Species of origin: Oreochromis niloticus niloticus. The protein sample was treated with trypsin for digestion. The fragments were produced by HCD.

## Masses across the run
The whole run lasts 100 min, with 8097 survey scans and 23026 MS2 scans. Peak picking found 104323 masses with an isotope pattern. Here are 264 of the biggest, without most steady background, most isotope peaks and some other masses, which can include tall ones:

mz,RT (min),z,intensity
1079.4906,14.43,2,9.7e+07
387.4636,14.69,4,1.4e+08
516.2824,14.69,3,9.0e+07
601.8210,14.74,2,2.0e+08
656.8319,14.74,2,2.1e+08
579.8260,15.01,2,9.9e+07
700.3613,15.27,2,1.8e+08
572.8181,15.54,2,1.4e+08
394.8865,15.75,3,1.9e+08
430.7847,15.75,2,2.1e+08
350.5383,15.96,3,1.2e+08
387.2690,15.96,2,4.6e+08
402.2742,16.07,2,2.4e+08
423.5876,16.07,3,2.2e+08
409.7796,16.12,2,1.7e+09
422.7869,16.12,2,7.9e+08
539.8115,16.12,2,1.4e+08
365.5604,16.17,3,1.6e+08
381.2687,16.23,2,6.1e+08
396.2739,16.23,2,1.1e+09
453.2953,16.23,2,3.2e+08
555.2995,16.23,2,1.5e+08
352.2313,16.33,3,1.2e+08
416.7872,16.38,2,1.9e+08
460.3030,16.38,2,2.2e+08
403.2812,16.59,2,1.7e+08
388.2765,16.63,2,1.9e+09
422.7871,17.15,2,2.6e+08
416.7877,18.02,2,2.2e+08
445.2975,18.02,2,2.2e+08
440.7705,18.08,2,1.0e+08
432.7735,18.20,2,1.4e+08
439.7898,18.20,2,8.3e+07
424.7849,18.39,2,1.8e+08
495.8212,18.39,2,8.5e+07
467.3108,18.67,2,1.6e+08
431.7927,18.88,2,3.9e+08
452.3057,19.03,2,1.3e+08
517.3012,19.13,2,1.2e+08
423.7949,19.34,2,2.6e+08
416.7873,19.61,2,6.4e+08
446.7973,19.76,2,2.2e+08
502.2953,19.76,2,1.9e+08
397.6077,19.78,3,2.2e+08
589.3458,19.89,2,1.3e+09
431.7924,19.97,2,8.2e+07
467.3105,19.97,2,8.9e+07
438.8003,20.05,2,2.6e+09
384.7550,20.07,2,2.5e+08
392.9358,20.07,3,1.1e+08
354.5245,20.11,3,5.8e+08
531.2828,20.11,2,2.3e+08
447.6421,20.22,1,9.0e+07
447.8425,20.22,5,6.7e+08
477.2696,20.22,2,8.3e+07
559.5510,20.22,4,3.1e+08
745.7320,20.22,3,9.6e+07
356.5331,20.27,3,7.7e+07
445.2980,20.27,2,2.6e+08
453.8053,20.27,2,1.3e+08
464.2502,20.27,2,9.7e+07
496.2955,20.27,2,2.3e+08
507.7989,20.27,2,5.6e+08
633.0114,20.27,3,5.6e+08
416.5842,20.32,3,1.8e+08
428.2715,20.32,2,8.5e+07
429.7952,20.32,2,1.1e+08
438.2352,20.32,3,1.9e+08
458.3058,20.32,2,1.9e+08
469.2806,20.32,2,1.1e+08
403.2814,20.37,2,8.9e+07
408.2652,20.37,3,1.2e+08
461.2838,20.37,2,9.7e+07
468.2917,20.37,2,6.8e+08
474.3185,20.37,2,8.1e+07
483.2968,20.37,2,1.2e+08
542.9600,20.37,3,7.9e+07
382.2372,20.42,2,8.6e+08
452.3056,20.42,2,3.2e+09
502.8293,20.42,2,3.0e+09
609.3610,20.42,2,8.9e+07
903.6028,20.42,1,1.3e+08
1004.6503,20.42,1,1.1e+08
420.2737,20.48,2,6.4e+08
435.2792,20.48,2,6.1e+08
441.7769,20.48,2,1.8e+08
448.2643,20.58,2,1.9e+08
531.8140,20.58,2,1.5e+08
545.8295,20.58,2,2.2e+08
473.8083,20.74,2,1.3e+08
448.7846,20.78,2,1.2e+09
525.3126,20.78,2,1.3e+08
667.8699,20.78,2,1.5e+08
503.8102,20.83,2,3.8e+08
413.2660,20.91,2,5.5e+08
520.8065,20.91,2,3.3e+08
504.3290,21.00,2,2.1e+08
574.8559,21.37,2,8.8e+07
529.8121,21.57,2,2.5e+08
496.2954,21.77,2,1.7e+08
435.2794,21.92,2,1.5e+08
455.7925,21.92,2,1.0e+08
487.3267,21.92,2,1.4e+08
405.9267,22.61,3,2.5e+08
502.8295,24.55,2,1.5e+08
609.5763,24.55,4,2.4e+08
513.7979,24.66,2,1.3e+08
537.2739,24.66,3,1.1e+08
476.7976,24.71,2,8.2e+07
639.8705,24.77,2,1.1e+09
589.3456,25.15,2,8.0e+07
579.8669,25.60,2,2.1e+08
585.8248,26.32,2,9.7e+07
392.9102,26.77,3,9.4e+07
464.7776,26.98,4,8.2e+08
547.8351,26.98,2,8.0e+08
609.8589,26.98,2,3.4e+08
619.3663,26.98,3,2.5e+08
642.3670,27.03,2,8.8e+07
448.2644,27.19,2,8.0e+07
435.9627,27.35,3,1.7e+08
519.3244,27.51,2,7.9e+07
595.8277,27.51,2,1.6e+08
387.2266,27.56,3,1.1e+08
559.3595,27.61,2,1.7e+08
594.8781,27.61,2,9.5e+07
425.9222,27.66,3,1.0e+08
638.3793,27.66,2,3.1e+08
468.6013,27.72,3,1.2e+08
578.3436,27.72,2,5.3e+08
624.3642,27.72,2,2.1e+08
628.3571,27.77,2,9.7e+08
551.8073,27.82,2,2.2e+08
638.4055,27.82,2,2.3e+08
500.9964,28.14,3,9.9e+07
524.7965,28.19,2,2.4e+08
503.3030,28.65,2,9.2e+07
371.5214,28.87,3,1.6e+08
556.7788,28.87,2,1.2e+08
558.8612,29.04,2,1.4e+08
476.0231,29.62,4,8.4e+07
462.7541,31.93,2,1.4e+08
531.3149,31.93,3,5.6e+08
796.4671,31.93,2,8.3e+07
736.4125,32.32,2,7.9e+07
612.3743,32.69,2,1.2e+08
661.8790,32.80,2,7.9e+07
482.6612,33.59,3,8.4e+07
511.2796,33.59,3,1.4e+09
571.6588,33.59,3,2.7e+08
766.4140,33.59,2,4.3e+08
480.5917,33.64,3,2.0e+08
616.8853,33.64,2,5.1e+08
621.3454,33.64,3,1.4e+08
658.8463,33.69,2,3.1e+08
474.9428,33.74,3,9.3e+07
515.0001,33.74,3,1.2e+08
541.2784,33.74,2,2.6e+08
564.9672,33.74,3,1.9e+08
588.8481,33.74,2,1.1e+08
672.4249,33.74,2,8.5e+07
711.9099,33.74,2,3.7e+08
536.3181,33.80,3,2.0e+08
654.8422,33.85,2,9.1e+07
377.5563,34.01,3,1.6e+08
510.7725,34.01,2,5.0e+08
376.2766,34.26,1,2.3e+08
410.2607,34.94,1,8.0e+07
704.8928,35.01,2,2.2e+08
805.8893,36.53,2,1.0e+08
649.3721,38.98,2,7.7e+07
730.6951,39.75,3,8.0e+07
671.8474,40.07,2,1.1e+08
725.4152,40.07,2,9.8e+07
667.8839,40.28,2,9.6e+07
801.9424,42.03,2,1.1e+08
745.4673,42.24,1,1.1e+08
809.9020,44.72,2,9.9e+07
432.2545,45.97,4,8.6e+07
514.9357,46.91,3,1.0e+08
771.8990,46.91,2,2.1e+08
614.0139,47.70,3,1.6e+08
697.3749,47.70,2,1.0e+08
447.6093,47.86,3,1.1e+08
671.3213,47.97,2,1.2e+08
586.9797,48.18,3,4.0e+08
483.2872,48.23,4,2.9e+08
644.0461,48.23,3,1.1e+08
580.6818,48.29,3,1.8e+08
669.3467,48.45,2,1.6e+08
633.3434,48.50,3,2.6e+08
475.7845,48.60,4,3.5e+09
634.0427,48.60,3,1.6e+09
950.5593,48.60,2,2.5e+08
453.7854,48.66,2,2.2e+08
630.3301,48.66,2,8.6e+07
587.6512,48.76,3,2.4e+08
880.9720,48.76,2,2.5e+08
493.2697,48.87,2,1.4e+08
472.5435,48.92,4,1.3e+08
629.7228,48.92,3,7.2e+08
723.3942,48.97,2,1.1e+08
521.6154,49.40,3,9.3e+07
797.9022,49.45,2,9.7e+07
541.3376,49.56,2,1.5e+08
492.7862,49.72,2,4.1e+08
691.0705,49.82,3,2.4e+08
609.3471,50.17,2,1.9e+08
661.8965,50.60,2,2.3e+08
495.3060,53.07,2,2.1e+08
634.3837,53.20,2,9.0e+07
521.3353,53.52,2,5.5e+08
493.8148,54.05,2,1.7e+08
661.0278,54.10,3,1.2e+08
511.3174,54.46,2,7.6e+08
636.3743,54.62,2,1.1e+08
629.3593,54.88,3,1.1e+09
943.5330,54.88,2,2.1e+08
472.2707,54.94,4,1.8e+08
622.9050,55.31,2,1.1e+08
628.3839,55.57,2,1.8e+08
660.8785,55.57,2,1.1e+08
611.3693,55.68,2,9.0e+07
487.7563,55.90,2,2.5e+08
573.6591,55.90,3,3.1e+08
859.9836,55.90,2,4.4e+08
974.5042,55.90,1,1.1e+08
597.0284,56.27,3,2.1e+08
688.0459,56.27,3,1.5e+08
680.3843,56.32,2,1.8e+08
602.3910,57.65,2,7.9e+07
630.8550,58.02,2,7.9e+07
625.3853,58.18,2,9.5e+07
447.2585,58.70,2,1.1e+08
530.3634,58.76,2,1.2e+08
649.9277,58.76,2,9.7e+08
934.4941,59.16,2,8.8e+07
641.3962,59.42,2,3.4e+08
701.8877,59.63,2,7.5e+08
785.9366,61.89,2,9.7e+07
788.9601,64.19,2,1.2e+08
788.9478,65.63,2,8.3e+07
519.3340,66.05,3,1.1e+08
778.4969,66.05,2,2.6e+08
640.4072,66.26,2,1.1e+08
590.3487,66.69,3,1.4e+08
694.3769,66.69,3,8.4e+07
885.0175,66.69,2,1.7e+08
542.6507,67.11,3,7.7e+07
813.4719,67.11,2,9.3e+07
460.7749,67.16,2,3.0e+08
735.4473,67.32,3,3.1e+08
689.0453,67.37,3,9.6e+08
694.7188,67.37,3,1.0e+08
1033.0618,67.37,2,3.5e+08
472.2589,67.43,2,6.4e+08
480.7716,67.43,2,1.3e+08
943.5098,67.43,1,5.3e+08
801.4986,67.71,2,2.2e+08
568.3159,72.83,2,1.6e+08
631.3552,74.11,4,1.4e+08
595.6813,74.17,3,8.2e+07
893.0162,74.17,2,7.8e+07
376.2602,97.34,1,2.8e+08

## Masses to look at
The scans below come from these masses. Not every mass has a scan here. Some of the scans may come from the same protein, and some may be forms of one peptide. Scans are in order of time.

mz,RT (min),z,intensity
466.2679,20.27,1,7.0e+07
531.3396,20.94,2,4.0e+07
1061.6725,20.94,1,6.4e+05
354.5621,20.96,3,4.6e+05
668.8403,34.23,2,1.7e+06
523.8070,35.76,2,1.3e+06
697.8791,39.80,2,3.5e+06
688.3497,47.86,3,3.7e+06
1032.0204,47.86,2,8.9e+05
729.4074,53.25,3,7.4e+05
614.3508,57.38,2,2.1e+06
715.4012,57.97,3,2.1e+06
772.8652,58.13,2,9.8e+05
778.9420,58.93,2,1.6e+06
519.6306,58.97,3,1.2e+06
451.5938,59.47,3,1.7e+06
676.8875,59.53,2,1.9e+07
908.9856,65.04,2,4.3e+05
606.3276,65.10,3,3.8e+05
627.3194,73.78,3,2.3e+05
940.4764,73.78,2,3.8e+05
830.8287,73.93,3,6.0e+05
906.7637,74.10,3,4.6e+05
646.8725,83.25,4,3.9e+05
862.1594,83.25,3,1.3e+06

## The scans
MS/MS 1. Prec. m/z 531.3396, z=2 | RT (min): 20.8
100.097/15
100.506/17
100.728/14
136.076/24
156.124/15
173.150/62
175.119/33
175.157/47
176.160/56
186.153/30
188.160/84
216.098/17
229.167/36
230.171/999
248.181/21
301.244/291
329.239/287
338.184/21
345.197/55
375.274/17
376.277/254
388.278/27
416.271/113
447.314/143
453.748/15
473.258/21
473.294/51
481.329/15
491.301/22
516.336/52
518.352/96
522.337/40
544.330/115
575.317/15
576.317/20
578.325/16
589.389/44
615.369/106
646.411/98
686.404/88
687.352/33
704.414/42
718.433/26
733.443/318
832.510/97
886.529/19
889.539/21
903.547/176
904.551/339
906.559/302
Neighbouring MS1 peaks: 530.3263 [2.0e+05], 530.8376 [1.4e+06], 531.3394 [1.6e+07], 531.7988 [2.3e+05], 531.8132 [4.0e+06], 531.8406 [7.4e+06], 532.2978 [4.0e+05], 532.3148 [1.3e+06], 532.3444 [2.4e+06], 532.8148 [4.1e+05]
Identified fragments:
  376.277 y1 +K(tmt)
  447.314 y2 +A
  518.352 y3 +A
  589.389 y4 +A
  646.411 y5 +G
  733.443 y6 +S
  329.239 b1 +(tmt)-V
  416.271 b2 +S
  473.294 b3 +G
  544.330 b4 +A
  615.369 b5 +A
  686.404 b6 +A
  301.244 a1
  388.278 a2
  516.336 a4
  522.337 p-H2O(2+)
  216.098 int SGA
  230.171 whole tag
Peptide: (tmt)-VSGAAAK(tmt)
Confidence: 0.99
Source protein: EH domain-containing protein 1 (EHD1, I3JCP4)

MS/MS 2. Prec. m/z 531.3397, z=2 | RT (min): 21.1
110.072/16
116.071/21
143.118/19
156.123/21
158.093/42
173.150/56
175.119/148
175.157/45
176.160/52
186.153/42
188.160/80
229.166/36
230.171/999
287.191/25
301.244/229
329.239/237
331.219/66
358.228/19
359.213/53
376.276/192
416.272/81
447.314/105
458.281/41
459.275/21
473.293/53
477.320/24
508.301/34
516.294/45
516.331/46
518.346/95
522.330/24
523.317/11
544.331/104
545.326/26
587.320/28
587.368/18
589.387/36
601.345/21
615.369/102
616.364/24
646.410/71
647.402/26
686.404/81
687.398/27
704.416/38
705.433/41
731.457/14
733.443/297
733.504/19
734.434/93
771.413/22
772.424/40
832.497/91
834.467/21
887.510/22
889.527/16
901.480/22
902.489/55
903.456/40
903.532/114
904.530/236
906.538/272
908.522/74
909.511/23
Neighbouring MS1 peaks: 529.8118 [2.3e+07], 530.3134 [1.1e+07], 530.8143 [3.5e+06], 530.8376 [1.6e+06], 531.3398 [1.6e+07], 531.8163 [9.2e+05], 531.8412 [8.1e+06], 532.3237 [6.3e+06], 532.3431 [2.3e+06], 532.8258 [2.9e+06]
The same precursor as scan 1 and at about the same time. Recurring here: that scan's b5, b6, y1, y2, y3, y4, y5 and y6.
Identified fragments:
  376.276 y1 +K(tmt)
  447.314 y2 +A
  518.346 y3 +A
  589.387 y4 +A
  646.410 y5 +G
  733.443 y6 +S
  329.239 b1 +(tmt)-V
  416.272 b2 +S
  473.293 b3 +G
  544.331 b4 +A
  615.369 b5 +A
  686.404 b6 +A
  301.244 a1
  516.331 a4
  522.330 p-H2O(2+)
  230.171 whole tag
Peptide: (tmt)-VSGAAAK(tmt)
Confidence: 0.99
Source protein: EH domain-containing protein 1 (EHD1, I3JCP4)

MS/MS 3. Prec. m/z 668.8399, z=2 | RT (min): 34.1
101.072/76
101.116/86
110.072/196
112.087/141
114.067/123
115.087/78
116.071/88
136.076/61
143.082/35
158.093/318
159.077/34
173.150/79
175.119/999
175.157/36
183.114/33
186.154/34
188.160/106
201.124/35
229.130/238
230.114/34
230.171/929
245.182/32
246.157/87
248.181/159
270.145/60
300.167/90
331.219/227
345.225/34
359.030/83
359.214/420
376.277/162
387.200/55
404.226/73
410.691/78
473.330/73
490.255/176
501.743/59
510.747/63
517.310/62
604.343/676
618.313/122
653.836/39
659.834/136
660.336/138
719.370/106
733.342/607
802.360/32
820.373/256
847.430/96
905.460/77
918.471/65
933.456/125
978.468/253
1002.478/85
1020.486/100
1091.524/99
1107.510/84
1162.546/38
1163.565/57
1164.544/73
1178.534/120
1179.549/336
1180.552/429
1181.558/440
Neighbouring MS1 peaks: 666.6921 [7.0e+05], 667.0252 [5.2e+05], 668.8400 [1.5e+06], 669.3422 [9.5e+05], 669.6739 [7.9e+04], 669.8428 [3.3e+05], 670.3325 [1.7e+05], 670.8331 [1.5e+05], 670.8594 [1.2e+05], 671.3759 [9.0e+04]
Identified fragments:
  175.119 y1 +R
  246.157 y2 +A
  404.226 y4 +SA
  517.310 y5 +L
  604.343 y6 +S
  719.370 y7 +D
  847.430 y8 +Q
  978.468 y9 +M
  359.214 b1 +(tmt)-E
  490.255 b2 +M
  618.313 b3 +Q
  733.342 b4 +D
  820.373 b5 +S
  933.456 b6 +L
  1020.486 b7 +S
  1091.524 b8 +A
  158.093 y1-NH3
  229.130 y2-NH3
  300.167 y3-NH3
  387.200 y4-NH3
  802.360 b5-H2O
  1002.478 b7-H2O
  331.219 a1
  905.460 a6
  659.834 p-H2O(2+)
  115.087 int AA-CO
  143.082 int AA
  159.077 int SA
  183.114 int SL-H2O
  201.124 int SL
  230.114 int SAA
  101.072 imm. Q
  112.087 imm. R-NH3
  230.171 whole tag
  660.336 p-H2O(2+)+i
Peptide: (tmt)-EMQDSLSAAR
Confidence: 0.99
Source protein: Nucleoprotein TPR (TPR, I3JUR2)

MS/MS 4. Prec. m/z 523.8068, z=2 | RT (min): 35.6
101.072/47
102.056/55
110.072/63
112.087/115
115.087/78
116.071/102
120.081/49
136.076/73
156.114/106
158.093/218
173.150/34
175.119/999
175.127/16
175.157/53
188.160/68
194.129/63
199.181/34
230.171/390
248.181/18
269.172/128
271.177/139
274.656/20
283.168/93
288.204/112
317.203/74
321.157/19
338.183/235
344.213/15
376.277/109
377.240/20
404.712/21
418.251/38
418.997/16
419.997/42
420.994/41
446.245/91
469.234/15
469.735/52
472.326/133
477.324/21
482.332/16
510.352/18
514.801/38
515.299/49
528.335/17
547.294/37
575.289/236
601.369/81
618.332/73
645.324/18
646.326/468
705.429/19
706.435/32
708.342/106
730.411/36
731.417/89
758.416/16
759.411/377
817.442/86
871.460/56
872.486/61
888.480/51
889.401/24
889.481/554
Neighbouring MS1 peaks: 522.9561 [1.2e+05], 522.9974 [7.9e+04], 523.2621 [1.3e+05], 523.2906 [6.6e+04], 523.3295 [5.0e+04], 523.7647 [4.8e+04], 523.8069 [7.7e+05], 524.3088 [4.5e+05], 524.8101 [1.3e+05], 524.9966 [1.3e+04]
Identified fragments:
  175.119 y1 +R
  288.204 y2 +L
  472.326 y4 +AL
  601.369 y5 +E
  730.411 y6 +E
  317.203 b1 +(tmt)-S
  446.245 b2 +E
  575.289 b3 +E
  646.326 b4 +A
  759.411 b5 +L
  158.093 y1-NH3
  271.177 y2-NH3
  418.251 a2
  547.294 a3
  618.332 a4
  731.417 a5
  514.801 p-H2O(2+)
  515.299 p-NH3(2+)
  102.056 imm. E
  112.087 imm. R-NH3
  230.171 whole tag
Peptide: (tmt)-SEEALLR
Confidence: 0.55
Next best: (tmt)-SEAELLR (prob. 0.20)

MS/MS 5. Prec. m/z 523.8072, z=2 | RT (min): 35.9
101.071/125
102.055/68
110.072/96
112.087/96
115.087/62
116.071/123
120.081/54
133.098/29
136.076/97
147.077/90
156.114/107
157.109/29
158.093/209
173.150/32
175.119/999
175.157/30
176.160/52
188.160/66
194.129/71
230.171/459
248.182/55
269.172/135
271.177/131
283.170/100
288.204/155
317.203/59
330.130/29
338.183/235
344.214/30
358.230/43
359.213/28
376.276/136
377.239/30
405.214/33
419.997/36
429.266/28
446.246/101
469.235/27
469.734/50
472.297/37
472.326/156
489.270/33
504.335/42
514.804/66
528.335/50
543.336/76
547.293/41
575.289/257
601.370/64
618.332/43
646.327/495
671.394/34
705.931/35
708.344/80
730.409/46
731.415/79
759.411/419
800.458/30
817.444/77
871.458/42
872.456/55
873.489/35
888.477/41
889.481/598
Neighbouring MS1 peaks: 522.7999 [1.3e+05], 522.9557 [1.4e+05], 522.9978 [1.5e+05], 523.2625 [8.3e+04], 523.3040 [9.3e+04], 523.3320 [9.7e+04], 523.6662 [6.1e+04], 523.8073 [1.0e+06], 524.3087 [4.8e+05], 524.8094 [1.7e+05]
Identified fragments:
  175.119 y1 +R
  288.204 y2 +L
  472.326 y4 +AL
  601.370 y5 +E
  730.409 y6 +E
  317.203 b1 +(tmt)-S
  446.246 b2 +E
  575.289 b3 +E
  646.327 b4 +A
  759.411 b5 +L
  157.109 y1-H2O
  158.093 y1-NH3
  271.177 y2-NH3
  547.293 a3
  618.332 a4
  731.415 a5
  514.804 p-H2O(2+)
  330.130 int EEA
  102.055 imm. E
  112.087 imm. R-NH3
  230.171 whole tag
Peptide: (tmt)-SEEALLR
Confidence: 0.45
Next best: (tmt)-SEAELLR (prob. 0.30)

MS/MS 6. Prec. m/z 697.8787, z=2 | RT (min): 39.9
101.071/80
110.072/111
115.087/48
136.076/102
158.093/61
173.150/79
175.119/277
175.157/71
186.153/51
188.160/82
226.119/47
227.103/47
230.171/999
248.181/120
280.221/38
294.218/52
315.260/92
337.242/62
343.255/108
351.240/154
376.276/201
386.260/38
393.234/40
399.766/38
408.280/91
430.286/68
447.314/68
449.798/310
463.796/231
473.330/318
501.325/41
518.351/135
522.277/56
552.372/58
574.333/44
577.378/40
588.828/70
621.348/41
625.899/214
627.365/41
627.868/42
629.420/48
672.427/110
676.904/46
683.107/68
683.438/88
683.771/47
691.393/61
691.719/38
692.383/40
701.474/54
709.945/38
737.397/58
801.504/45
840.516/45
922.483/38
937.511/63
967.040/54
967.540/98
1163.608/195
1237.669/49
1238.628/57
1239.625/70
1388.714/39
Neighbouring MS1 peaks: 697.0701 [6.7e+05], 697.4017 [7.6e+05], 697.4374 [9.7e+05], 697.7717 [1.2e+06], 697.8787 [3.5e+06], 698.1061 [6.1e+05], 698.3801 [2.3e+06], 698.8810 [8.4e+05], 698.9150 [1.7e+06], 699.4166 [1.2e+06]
Identified fragments:
  175.119 y1 +R
  393.234 b1 +(tmt)-Y
  522.277 b2 +E
  621.348 b3 +V
  692.383 b4 +A
  158.093 y1-NH3
  101.071 imm. Q
  136.076 imm. Y
  230.171 whole tag
Peptide: (tmt)-YEVAQGETLR
Confidence: 0.90
Source protein: Nucleoprotein TPR (TPR, I3JUR2)

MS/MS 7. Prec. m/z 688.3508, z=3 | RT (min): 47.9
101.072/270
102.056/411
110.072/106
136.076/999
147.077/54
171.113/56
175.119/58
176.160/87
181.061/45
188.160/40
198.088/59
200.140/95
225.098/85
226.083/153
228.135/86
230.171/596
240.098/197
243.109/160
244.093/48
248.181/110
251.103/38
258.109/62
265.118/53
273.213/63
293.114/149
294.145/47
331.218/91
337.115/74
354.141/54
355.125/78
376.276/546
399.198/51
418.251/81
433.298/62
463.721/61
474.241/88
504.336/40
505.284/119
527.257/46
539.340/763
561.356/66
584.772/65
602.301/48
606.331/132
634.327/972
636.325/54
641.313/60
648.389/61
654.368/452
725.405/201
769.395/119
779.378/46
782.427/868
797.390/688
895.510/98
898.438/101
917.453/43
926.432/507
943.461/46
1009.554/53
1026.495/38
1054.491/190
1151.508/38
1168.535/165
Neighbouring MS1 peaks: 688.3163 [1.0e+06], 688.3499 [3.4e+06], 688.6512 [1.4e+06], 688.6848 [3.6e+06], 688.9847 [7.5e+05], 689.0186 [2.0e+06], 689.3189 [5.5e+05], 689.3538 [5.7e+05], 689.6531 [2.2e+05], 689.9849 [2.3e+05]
Identified fragments:
  376.276 y1 +K(tmt)
  539.340 y2 +Y
  654.368 y3 +D
  725.405 y4 +A
  782.427 y5 +G
  895.510 y6 +L
  1009.554 y7 +N
  331.218 b1 +(tmt)-T
  418.251 b2 +S
  505.284 b3 +S
  634.327 b4 +E
  797.390 b5 +Y
  926.432 b6 +E
  1054.491 b7 +Q
  1168.535 b8 +N
  779.378 b5-H2O
  1151.508 b8-NH3
  606.331 a4
  769.395 a5
  898.438 a6
  1026.495 a7
  171.113 int LG
  200.140 int NL-CO
  228.135 int NL
  240.098 int EQ-H2O
  243.109 int QN
  244.093 int GAD
  258.109 int EQ
  265.118 int EY-CO
  293.114 int EY
  101.072 imm. Q
  102.056 imm. E
  136.076 imm. Y
  230.171 whole tag
Peptide: (tmt)-TSSEYEQNLGADYK(tmt)
Confidence: 0.99
Source protein: Fatty acid synthase (FASN, I3JK02)

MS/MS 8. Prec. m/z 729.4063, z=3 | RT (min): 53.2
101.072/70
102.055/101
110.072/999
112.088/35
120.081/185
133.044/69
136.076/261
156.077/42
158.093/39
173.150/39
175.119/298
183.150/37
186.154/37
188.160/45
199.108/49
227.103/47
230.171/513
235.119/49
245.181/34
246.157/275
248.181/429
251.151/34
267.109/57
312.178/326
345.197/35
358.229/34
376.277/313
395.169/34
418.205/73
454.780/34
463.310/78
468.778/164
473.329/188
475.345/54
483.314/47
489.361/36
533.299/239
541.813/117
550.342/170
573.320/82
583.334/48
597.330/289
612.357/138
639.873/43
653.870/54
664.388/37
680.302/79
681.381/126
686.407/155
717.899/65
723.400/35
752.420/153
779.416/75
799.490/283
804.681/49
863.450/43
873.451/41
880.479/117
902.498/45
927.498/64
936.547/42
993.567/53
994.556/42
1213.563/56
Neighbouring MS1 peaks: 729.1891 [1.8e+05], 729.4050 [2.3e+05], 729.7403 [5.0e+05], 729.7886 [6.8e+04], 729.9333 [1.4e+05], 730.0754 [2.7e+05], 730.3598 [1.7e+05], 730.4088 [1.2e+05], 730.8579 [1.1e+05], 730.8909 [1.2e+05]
Identified fragments:
  376.277 y1 +K(tmt)
  463.310 y2 +S
  550.342 y3 +S
  681.381 y4 +M
  752.420 y5 +A
  880.479 y6 +Q
  993.567 y7 +I
  358.229 b1 +(tmt)-Q
  573.320 b3 +NT
  686.407 b4 +L
  799.490 b5 +L
  936.547 b6 +H
  468.778 b6(2+)
  533.299 b7(2+) +E
  597.330 b8(2+) +Q
  653.870 b9(2+) +I
  717.899 b10(2+) +Q
  863.450 y6-NH3
  723.400 p-H2O(3+)
  251.151 int LH
  267.109 int HE
  395.169 int HEQ
  101.072 imm. Q
  102.055 imm. E
  110.072 imm. H
  230.171 whole tag
Peptide: (tmt)-QNTLLHEQIQAMSSK(tmt)
Confidence: 0.99
Source protein: Nucleoprotein TPR (TPR, I3JUR2)

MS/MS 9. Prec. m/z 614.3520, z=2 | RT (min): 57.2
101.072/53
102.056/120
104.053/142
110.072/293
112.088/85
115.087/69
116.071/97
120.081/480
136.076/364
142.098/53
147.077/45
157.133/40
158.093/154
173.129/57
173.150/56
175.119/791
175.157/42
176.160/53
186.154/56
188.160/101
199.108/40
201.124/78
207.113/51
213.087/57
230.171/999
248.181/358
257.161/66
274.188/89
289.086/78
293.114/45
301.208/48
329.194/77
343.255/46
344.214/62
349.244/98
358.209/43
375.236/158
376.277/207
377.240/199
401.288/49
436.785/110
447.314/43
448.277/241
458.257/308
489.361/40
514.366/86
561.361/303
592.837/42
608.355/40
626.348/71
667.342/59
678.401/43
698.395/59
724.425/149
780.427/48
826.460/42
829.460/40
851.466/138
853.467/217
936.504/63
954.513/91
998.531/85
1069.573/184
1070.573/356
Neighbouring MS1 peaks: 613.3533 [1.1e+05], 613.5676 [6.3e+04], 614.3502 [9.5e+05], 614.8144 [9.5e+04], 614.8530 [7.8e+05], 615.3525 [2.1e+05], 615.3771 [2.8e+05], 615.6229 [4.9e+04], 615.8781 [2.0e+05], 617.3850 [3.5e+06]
Identified fragments:
  175.119 y1 +R
  274.188 y2 +V
  375.236 y3 +T
  667.342 y5 +YE
  780.427 y6 +I
  851.466 y7 +A
  377.240 b1 +(tmt)-F
  448.277 b2 +A
  561.361 b3 +I
  724.425 b4 +Y
  853.467 b5 +E
  954.513 b6 +T
  158.093 y1-NH3
  257.161 y2-NH3
  358.209 y3-NH3
  936.504 b6-H2O
  349.244 a1
  173.129 int TV-CO
  201.124 int TV
  293.114 int YE
  102.056 imm. E
  112.088 imm. R-NH3
  120.081 imm. F
  136.076 imm. Y
  230.171 whole tag
Peptide: (tmt)-FAIYETVR
Confidence: 0.99
Source protein: Mitochondrial dicarboxylate carrier (SLC25A10, I3KHY9)

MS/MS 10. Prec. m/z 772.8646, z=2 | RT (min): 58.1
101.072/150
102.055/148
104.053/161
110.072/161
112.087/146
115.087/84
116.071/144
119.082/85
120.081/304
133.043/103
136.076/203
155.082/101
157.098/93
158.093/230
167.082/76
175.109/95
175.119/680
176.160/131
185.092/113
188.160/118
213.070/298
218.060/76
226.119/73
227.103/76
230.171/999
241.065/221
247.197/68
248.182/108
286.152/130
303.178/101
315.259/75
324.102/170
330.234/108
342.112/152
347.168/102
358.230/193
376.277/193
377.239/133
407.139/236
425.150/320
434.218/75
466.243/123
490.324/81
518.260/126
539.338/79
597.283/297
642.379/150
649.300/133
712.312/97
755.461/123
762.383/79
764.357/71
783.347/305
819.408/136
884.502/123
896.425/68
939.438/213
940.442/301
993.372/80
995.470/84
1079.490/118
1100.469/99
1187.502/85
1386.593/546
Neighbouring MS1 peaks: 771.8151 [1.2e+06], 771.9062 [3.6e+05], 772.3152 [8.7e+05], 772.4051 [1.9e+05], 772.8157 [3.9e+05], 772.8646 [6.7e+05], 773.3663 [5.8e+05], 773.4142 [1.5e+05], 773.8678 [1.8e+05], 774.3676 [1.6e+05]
Identified fragments:
  175.119 y1 +R
  466.243 y4 +FSG
  783.347 y7 +GME
  896.425 y8 +L
  1187.502 y10 +C(cam)M
  358.230 b1 +(tmt)-Q
  518.260 b2 +C(cam)
  649.300 b3 +M
  762.383 b4 +L
  819.408 b5 +G
  1079.490 b7 +ME
  158.093 y1-NH3
  330.234 a1
  764.357 p-NH3(2+)
  101.072 imm. Q
  102.055 imm. E
  104.053 imm. M
  112.087 imm. R-NH3
  120.081 imm. F
  133.043 imm. C(cam)
  230.171 whole tag
Peptide: (tmt)-QC(cam)MLGMEFSGR
Confidence: 0.99
Source protein: Fatty acid synthase (FASN, I3JK02)

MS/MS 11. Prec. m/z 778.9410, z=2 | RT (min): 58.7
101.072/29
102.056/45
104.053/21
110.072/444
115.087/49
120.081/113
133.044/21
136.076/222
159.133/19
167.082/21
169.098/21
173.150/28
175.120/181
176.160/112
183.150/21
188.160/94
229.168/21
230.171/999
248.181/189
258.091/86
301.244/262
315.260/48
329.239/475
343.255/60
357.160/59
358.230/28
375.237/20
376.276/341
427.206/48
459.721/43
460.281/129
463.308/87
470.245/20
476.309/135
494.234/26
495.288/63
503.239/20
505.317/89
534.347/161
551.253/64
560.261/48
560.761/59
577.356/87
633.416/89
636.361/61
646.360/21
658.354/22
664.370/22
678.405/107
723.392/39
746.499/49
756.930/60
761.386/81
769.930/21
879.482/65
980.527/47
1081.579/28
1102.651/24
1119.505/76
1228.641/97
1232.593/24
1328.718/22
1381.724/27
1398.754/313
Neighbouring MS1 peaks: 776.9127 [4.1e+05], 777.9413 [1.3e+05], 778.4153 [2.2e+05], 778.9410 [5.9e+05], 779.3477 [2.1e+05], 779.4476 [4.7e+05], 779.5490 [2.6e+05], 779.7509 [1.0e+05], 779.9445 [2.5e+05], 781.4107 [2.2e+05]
Identified fragments:
  376.276 y1 +K(tmt)
  505.317 y2 +E
  636.361 y3 +M
  723.392 y4 +S
  879.482 y6 +VG
  980.527 y7 +T
  1081.579 y8 +T
  1228.641 y9 +F
  329.239 b1 +(tmt)-V
  476.309 b2 +F
  577.356 b3 +T
  678.405 b4 +T
  301.244 a1
  102.056 imm. E
  104.053 imm. M
  120.081 imm. F
  230.171 whole tag
Peptide: (tmt)-VFTTVGSMEK(tmt)
Confidence: 0.99
Source protein: Fatty acid synthase (FASN, I3JK02)

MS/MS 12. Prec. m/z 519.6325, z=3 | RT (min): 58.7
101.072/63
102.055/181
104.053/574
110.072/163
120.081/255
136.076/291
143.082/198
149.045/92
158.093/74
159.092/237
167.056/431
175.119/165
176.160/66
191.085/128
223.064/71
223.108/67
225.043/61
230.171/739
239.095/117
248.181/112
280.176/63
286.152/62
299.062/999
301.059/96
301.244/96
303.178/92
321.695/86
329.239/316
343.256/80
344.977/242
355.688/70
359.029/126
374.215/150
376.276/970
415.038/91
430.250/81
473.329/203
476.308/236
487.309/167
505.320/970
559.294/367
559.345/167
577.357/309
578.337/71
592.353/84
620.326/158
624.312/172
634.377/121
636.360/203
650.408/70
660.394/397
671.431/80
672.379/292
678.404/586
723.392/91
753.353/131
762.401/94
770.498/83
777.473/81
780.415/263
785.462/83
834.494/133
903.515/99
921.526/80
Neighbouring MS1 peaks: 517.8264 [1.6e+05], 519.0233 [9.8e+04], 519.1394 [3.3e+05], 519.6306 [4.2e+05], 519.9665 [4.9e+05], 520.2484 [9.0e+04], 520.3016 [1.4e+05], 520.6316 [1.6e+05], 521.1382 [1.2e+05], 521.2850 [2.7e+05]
Same neutral mass as scan 11, in a different charge state and at about the same time. The peaks in common include scan 11's b1, b2, b3, b4, y1, y2, y3 and y4.
Identified fragments:
  376.276 y1 +K(tmt)
  505.320 y2 +E
  636.360 y3 +M
  723.392 y4 +S
  780.415 y5 +G
  329.239 b1 +(tmt)-V
  476.308 b2 +F
  577.357 b3 +T
  678.404 b4 +T
  777.473 b5 +V
  834.494 b6 +G
  921.526 b7 +S
  487.309 y2-H2O
  762.401 y5-H2O
  559.345 b3-H2O
  660.394 b4-H2O
  903.515 b7-H2O
  301.244 a1
  650.408 a4
  102.055 imm. E
  104.053 imm. M
  120.081 imm. F
  230.171 whole tag
Peptide: (tmt)-VFTTVGSMEK(tmt)
Confidence: 0.99
Source protein: Fatty acid synthase (FASN, I3JK02)

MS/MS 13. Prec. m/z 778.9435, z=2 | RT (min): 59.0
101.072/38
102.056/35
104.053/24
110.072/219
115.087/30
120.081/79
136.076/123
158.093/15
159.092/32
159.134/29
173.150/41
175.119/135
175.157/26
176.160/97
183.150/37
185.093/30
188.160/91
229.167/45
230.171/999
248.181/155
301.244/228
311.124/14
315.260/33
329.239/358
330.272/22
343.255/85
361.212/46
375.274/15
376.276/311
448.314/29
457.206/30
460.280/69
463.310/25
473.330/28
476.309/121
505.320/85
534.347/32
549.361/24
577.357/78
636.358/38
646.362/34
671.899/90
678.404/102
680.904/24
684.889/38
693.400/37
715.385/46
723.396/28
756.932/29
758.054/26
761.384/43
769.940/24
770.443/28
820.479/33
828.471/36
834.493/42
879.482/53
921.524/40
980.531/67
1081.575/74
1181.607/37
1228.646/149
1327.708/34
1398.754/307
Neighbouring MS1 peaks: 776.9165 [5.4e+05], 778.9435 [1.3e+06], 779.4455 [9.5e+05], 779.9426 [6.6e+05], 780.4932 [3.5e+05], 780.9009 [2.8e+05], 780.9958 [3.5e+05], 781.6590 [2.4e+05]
The same neutral mass as scan 12, at another charge and at about the same time. Shared peaks include that scan's b3, b4, b6, b7, y1, y2, y3 and y4.
Identified fragments:
  376.276 y1 +K(tmt)
  505.320 y2 +E
  636.358 y3 +M
  723.396 y4 +S
  879.482 y6 +VG
  980.531 y7 +T
  1081.575 y8 +T
  1228.646 y9 +F
  329.239 b1 +(tmt)-V
  476.309 b2 +F
  577.357 b3 +T
  678.404 b4 +T
  834.493 b6 +VG
  921.524 b7 +S
  1181.607 b9 +ME
  301.244 a1
  448.314 a2
  549.361 a3
  769.940 p-H2O(2+)
  102.056 imm. E
  104.053 imm. M
  120.081 imm. F
  230.171 whole tag
  770.443 p-H2O(2+)+i
Peptide: (tmt)-VFTTVGSMEK(tmt)
Confidence: 0.99
Source protein: Fatty acid synthase (FASN, I3JK02)

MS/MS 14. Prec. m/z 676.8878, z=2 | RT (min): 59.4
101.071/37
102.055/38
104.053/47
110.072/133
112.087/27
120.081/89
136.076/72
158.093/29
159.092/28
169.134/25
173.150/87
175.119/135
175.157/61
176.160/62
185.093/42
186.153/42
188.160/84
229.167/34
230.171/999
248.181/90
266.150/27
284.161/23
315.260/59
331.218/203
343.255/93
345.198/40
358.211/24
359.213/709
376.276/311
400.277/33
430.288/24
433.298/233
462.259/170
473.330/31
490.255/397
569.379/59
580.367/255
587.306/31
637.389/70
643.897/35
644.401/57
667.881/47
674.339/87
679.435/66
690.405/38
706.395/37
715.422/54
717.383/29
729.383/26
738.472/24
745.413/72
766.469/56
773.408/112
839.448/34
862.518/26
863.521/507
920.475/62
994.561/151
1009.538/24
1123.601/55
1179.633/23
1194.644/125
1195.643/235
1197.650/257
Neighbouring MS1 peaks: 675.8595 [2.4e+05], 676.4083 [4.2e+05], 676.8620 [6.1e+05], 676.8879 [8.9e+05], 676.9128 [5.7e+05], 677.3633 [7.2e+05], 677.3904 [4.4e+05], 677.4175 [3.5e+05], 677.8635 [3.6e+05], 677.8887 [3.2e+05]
Identified fragments:
  376.276 y1 +K(tmt)
  433.298 y2 +G
  580.367 y3 +F
  679.435 y4 +V
  766.469 y5 +S
  863.521 y6 +P
  994.561 y7 +M
  359.213 b1 +(tmt)-E
  490.255 b2 +M
  587.306 b3 +P
  674.339 b4 +S
  773.408 b5 +V
  920.475 b6 +F
  331.218 a1
  462.259 a2
  745.413 a5
  667.881 p-H2O(2+)
  185.093 int PS
  266.150 int PSV-H2O
  284.161 int PSV
  102.055 imm. E
  104.053 imm. M
  120.081 imm. F
  230.171 whole tag
Peptide: (tmt)-EMPSVFGK(tmt)
Confidence: 0.99
Source protein: EH domain-containing protein 1 (EHD1, I3JCP4)

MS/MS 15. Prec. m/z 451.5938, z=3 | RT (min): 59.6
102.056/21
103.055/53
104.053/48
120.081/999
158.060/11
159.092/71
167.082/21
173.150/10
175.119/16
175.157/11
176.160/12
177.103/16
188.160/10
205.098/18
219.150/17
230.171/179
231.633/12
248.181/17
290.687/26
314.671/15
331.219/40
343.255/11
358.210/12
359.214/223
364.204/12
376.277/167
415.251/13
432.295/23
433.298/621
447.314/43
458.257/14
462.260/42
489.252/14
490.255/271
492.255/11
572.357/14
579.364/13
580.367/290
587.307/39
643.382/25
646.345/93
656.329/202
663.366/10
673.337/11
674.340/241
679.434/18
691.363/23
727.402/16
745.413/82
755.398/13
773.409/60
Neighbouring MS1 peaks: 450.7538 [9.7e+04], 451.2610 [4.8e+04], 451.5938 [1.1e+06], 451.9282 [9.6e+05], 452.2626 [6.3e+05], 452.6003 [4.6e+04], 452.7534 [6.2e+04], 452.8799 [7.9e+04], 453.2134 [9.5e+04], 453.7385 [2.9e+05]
The same neutral mass as scan 14, at another charge and at about the same time. Shared peaks include scan 14's b2, b3, b4, b5, y1, y2, y3 and y4.
Identified fragments:
  376.277 y1 +K(tmt)
  433.298 y2 +G
  580.367 y3 +F
  290.687 y3(2+)
  679.434 y4 +V
  359.214 b1 +(tmt)-E
  490.255 b2 +M
  587.307 b3 +P
  674.340 b4 +S
  773.409 b5 +V
  656.329 b4-H2O
  755.398 b5-H2O
  331.219 a1
  462.260 a2
  646.345 a4
  745.413 a5
  177.103 int FG-CO
  205.098 int FG
  102.056 imm. E
  104.053 imm. M
  120.081 imm. F
  230.171 whole tag
Peptide: (tmt)-EMPSVFGK(tmt)
Confidence: 0.99
Source protein: EH domain-containing protein 1 (EHD1, I3JCP4)

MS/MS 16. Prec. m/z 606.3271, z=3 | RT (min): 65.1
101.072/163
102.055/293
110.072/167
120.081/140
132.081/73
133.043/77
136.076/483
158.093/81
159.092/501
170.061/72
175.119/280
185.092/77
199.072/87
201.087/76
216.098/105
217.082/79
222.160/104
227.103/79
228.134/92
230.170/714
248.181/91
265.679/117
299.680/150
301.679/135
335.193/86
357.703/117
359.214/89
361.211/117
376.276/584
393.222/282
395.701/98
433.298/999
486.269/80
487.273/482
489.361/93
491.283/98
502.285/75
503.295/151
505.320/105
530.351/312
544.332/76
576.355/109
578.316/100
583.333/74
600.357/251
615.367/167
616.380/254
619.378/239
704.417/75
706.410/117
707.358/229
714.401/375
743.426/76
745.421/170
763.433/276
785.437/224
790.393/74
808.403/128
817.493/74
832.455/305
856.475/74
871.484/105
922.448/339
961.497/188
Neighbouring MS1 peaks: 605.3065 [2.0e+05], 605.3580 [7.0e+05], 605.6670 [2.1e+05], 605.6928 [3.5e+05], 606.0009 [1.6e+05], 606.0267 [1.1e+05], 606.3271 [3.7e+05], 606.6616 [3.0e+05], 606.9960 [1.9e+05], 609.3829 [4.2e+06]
Identified fragments:
  175.119 y1 +R
  503.295 y4 +NTL
  616.380 y5 +L
  745.421 y6 +E
  832.455 y7 +S
  961.497 y8 +E
  359.214 b1 +(tmt)-E
  487.273 b2 +Q
  600.357 b3 +L
  714.401 b4 +N
  785.437 b5 +A
  856.475 b6 +A
  158.093 y1-NH3
  486.269 y4-NH3
  583.333 b3-NH3
  101.072 imm. Q
  102.055 imm. E
  230.170 whole tag
Peptide: (tmt)-EQLNAAESELNTLR
Confidence: 0.99
Source protein: Nucleoprotein TPR (TPR, I3JUR2)

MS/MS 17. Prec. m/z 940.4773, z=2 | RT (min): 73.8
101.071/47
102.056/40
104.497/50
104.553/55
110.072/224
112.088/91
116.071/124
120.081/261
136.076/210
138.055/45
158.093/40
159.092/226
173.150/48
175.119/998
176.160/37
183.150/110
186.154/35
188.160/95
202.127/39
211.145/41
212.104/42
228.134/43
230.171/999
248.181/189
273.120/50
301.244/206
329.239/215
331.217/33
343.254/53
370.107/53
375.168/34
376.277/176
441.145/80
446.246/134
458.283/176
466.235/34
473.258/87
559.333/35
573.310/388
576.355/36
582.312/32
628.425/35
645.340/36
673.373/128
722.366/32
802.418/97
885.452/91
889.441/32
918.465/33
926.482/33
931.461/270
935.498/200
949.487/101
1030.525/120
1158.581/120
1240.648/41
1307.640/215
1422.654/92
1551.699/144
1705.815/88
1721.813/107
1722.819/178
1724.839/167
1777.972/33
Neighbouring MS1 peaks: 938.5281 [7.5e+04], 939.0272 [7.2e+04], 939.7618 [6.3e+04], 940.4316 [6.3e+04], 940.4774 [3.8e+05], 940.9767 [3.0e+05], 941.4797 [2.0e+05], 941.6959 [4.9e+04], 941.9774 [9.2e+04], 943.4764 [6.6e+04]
Identified fragments:
  175.119 y1 +R
  722.366 y5
  949.487 y7 +VQ
  1307.640 y10 +TQE
  1422.654 y11 +D
  1551.699 y12 +E
  329.239 b1 +(tmt)-V
  458.283 b2 +E
  573.310 b3 +D
  802.418 b5 +TQ
  931.461 b6 +E
  1030.525 b7 +V
  1158.581 b8 +Q
  1705.815 b12
  158.093 y1-NH3
  273.120 y2-NH3
  301.244 a1
  228.134 int VQ
  101.071 imm. Q
  102.056 imm. E
  112.088 imm. R-NH3
  120.081 imm. F
  159.092 imm. W
  230.171 whole tag
Peptide: (tmt)-VEDTQEVQWFVDR
Confidence: 0.99
Source protein: Citramalyl-CoA lyase, mitochondrial (CLYBL, I3JI69)

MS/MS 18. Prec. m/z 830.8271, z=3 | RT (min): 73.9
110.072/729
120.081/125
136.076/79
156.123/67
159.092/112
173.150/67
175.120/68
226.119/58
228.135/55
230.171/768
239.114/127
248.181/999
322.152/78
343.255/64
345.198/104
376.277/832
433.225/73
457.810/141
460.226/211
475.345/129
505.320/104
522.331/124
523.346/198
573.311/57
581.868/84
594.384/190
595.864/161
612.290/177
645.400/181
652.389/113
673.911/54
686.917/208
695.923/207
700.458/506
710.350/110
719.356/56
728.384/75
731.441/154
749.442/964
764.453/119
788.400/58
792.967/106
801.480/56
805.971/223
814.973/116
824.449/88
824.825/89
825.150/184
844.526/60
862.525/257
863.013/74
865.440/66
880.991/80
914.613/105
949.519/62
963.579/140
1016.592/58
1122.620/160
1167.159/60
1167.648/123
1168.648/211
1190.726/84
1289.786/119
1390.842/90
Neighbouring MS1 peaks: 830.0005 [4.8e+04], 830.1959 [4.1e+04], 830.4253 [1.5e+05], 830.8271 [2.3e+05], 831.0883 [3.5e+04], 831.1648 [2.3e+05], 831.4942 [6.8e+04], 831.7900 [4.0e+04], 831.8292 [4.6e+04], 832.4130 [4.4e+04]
Identified fragments:
  376.277 y1 +K(tmt)
  505.320 y2 +E
  652.389 y3 +F
  749.442 y4 +P
  862.525 y5 +L
  963.579 y6 +T
  343.255 b1 +(tmt)-L
  914.613 b4 +K(tmt)VD
  457.810 b4(2+)
  522.331 b5(2+) +E
  1190.726 b6 +F
  595.864 b6(2+)
  1289.786 b7 +V
  645.400 b7(2+)
  1390.842 b8 +T
  695.923 b8(2+)
  764.453 b9(2+) +H
  814.973 b10(2+) +T
  686.917 b8-H2O(2+)
  805.971 b10-H2O(2+)
  863.013 b11-NH3(2+)
  824.825 p-H2O(3+)
  825.150 p-NH3(3+)
  239.114 int TH
  110.072 imm. H
  120.081 imm. F
  230.171 whole tag
Peptide: (tmt)-LK(tmt)VDEFVTHTLPFEK(tmt)
Confidence: 0.99
Source protein: S-(hydroxymethyl)glutathione dehydrogenase (LOC100695823, A0A669EI12)

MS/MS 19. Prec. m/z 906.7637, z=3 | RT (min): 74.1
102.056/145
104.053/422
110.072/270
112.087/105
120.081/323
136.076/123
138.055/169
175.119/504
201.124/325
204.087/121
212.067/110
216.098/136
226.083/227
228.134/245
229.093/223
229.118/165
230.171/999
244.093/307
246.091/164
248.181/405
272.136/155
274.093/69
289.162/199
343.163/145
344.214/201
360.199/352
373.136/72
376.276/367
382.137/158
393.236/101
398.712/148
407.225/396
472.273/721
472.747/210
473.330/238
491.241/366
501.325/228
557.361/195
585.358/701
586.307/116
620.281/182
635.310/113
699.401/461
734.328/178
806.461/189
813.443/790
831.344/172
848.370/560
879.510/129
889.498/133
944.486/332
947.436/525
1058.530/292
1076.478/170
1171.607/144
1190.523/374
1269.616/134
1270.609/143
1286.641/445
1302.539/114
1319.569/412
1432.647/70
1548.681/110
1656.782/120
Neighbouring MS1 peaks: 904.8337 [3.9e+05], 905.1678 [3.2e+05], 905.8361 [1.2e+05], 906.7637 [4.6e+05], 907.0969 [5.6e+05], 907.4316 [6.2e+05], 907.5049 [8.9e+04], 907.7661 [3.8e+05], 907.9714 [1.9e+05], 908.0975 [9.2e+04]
Identified fragments:
  175.119 y1 +R
  289.162 y2 +N
  360.199 y3 +A
  491.241 y4 +M
  620.281 y5 +E
  734.328 y6 +N
  848.370 y7 +N
  947.436 y8 +V
  1076.478 y9 +E
  1190.523 y10 +N
  1319.569 y11 +E
  1432.647 y12 +I
  344.214 b1 +(tmt)-N
  472.273 b2 +Q
  585.358 b3 +I
  699.401 b4 +N
  813.443 b5 +N
  944.486 b6 +M
  1058.530 b7 +N
  1171.607 b8 +L
  1286.641 b9 +D
  272.136 y2-NH3
  831.344 y7-NH3
  1302.539 y11-NH3
  1269.616 b9-NH3
  557.361 a3
  201.124 int LD-CO
  216.098 int EN-CO
  226.083 int EN-H2O
  228.134 int IN
  229.093 int NN
  229.118 int LD
  244.093 int EN
  246.091 int NM
  343.163 int NLD
  373.136 int ENE
  102.056 imm. E
  104.053 imm. M
  112.087 imm. R-NH3
  230.171 whole tag
  1270.609 b9-NH3+i
Peptide: (tmt)-NQINNMNLDIENEVNNEMANR
Confidence: 0.99
Source protein: Family with sequence similarity 49 member A (CYRIA, A0A669C4E6)

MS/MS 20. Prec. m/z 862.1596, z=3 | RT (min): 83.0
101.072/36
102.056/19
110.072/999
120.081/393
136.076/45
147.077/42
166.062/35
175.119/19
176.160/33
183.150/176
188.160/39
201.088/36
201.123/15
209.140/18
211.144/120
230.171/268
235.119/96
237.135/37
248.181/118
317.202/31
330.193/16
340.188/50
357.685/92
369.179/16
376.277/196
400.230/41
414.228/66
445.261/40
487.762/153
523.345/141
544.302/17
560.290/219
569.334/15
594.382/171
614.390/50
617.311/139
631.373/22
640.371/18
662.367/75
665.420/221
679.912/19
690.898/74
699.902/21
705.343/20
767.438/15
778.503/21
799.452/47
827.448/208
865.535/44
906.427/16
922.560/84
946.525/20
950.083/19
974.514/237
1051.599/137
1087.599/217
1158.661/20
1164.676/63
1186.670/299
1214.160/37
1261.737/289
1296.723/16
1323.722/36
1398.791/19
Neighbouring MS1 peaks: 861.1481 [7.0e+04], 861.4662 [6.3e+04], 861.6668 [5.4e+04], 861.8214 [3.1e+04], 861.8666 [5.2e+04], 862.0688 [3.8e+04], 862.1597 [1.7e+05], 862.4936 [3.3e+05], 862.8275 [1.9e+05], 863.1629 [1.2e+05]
Identified fragments:
  376.277 y1 +K(tmt)
  523.345 y2 +F
  594.382 y3 +A
  665.420 y4 +A
  778.503 y5 +I
  865.535 y6 +S
  922.560 y7 +G
  1051.599 y8 +E
  1164.676 y9 +I
  1261.737 y10 +P
  631.373 y10(2+)
  1398.791 y11 +H
  699.902 y11(2+)
  317.202 b1 +(tmt)-S
  445.261 b2 +Q
  560.290 b3 +D
  617.311 b4 +G
  827.448 b6 +PL
  974.514 b7 +F
  1087.599 b8 +L
  1186.670 b9 +V
  1323.722 b10 +H
  662.367 b10(2+)
  767.438 b12(2+) +PI
  690.898 y11-H2O(2+)
  799.452 a6
  946.525 a7
  183.150 int PL-CO
  201.123 int SI
  209.140 int VH-CO
  211.144 int PL
  235.119 int HP
  237.135 int VH
  340.188 int PIE
  101.072 imm. Q
  102.056 imm. E
  110.072 imm. H
  120.081 imm. F
  230.171 whole tag
Peptide: (tmt)-SQDGPLFLVHPIEGSIAAFK(tmt)
Confidence: 0.99
Source protein: Fatty acid synthase (FASN, I3JK02)

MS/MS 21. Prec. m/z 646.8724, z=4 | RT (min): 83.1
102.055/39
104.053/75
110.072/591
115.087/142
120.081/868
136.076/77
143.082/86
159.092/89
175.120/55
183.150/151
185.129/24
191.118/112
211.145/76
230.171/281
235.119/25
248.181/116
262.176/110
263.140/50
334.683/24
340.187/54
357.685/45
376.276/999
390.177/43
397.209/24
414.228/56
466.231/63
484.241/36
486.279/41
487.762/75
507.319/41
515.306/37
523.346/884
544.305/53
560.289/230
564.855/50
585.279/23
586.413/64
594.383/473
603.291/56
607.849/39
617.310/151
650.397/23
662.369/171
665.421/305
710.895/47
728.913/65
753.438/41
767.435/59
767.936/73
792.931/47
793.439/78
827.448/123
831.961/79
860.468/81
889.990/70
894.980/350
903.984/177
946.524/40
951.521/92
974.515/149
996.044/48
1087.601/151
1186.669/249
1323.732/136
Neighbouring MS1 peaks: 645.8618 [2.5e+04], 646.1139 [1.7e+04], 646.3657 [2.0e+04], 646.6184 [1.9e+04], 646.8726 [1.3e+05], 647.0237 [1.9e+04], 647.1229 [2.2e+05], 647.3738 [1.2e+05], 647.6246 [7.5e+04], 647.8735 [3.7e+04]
The same neutral mass as scan 20, at another charge and at about the same time. The peaks in common include that scan's b9, b10, b10(2+), b12(2+), y1, y2, y3 and y4.
Identified fragments:
  376.276 y1 +K(tmt)
  523.346 y2 +F
  262.176 y2(2+)
  594.383 y3 +A
  665.421 y4 +A
  560.289 b3 +(tmt)-SQD
  617.310 b4 +G
  827.448 b6 +PL
  974.515 b7 +F
  1087.601 b8 +L
  1186.669 b9 +V
  1323.732 b10 +H
  662.369 b10(2+)
  710.895 b11(2+) +P
  767.435 b12(2+) +I
  831.961 b13(2+) +E
  860.468 b14(2+) +G
  903.984 b15(2+) +S
  996.044 b17(2+) +IA
  894.980 b15-H2O(2+)
  951.521 b16-H2O(2+)
  946.524 a7
  115.087 int AA-CO
  143.082 int AA
  183.150 int PL-CO
  185.129 int IA
  211.145 int PL
  235.119 int HP
  340.187 int PIE
  397.209 int PIEG
  484.241 int PIEGS
  102.055 imm. E
  110.072 imm. H
  120.081 imm. F
  230.171 whole tag
  767.936 b12(2+)+i
Peptide: (tmt)-SQDGPLFLVHPIEGSIAAFK(tmt)
Confidence: 0.99
Source protein: Fatty acid synthase (FASN, I3JK02)

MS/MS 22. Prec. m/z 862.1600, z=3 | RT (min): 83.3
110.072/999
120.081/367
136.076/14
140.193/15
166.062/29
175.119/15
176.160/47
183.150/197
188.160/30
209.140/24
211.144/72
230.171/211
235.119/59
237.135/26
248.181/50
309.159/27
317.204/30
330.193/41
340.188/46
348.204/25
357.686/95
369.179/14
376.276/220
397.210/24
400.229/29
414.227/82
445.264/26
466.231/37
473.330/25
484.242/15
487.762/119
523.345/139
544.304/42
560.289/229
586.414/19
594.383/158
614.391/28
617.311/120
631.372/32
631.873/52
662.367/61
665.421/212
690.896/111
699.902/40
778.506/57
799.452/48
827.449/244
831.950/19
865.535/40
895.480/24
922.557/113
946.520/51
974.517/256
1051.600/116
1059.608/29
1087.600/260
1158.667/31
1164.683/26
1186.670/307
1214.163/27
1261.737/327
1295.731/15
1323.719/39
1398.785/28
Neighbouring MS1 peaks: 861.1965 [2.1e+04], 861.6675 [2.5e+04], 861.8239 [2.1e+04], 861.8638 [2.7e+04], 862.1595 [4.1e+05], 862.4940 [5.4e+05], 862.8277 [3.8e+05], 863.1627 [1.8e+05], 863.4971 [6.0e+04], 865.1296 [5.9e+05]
Same precursor as scan 20 and at about the same time. Shared peaks include that scan's y6, y7, y8, y9, y10, y10(2+), y11 and y11(2+).
Identified fragments:
  376.276 y1 +K(tmt)
  523.345 y2 +F
  594.383 y3 +A
  665.421 y4 +A
  778.506 y5 +I
  865.535 y6 +S
  922.557 y7 +G
  1051.600 y8 +E
  1164.683 y9 +I
  1261.737 y10 +P
  631.372 y10(2+)
  1398.785 y11 +H
  699.902 y11(2+)
  317.204 b1 +(tmt)-S
  445.264 b2 +Q
  560.289 b3 +D
  617.311 b4 +G
  827.449 b6 +PL
  974.517 b7 +F
  1087.600 b8 +L
  1186.670 b9 +V
  1323.719 b10 +H
  662.367 b10(2+)
  690.896 y11-H2O(2+)
  895.480 b15-NH3(2+)
  799.452 a6
  946.520 a7
  1059.608 a8
  1158.667 a9
  1295.731 a10
  183.150 int PL-CO
  209.140 int VH-CO
  211.144 int PL
  235.119 int HP
  237.135 int VH
  340.188 int PIE
  348.204 int HPI
  397.210 int PIEG
  484.242 int PIEGS
  110.072 imm. H
  120.081 imm. F
  230.171 whole tag
Peptide: (tmt)-SQDGPLFLVHPIEGSIAAFK(tmt)
Confidence: 0.99
Source protein: Fatty acid synthase (FASN, I3JK02)

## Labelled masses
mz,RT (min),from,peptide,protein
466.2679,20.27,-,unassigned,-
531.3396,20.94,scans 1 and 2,(tmt)-VSGAAAK(tmt),EHD1
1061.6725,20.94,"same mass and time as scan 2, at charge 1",(tmt)-VSGAAAK(tmt),EHD1
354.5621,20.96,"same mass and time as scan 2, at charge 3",(tmt)-VSGAAAK(tmt),EHD1
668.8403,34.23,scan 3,(tmt)-EMQDSLSAAR,TPR
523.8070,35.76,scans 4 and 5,(tmt)-SEEALLR (uncertain),-
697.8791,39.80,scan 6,(tmt)-YEVAQGETLR,TPR
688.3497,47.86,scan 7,(tmt)-TSSEYEQNLGADYK(tmt),FASN
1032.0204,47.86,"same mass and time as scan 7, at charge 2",(tmt)-TSSEYEQNLGADYK(tmt),FASN
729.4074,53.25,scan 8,(tmt)-QNTLLHEQIQAMSSK(tmt),TPR
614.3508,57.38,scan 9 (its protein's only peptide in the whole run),(tmt)-FAIYETVR,SLC25A10 (rests on one peptide)
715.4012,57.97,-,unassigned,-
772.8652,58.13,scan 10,(tmt)-QC(cam)MLGMEFSGR,FASN
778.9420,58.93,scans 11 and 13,(tmt)-VFTTVGSMEK(tmt),FASN
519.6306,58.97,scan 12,(tmt)-VFTTVGSMEK(tmt),FASN
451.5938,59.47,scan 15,(tmt)-EMPSVFGK(tmt),EHD1
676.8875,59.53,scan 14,(tmt)-EMPSVFGK(tmt),EHD1
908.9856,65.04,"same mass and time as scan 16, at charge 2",(tmt)-EQLNAAESELNTLR,TPR
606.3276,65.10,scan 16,(tmt)-EQLNAAESELNTLR,TPR
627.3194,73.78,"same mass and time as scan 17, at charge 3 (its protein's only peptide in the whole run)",(tmt)-VEDTQEVQWFVDR,CLYBL (rests on one peptide)
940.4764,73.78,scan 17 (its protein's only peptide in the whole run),(tmt)-VEDTQEVQWFVDR,CLYBL (rests on one peptide)
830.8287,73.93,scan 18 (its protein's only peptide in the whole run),(tmt)-LK(tmt)VDEFVTHTLPFEK(tmt),S-(hydroxymethyl)glutathione dehydrogenase (A0A669EI12) (rests on one peptide)
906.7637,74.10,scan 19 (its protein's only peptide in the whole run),(tmt)-NQINNMNLDIENEVNNEMANR,CYRIA (rests on one peptide)
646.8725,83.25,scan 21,(tmt)-SQDGPLFLVHPIEGSIAAFK(tmt),FASN
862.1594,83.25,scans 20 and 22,(tmt)-SQDGPLFLVHPIEGSIAAFK(tmt),FASN

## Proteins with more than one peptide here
- Scans 1, 2, 14 and 15: 2 peptides of EH domain-containing protein 1 (EHD1, I3JCP4). These scans cover residues 316-323 and 461-467 of its 535 residues.
- Scans 3, 6, 8 and 16: 4 peptides of Nucleoprotein TPR (TPR, I3JUR2). These scans cover residues 905-918, 1162-1176, 1222-1231 and 1245-1254 of its 2364 residues.
- Scans 7, 10, 11, 12, 13, 20, 21 and 22: 4 peptides of Fatty acid synthase (FASN, I3JK02). These scans cover residues 1601-1611, 1700-1709, 2245-2264 and 2453-2466 of its 2514 residues.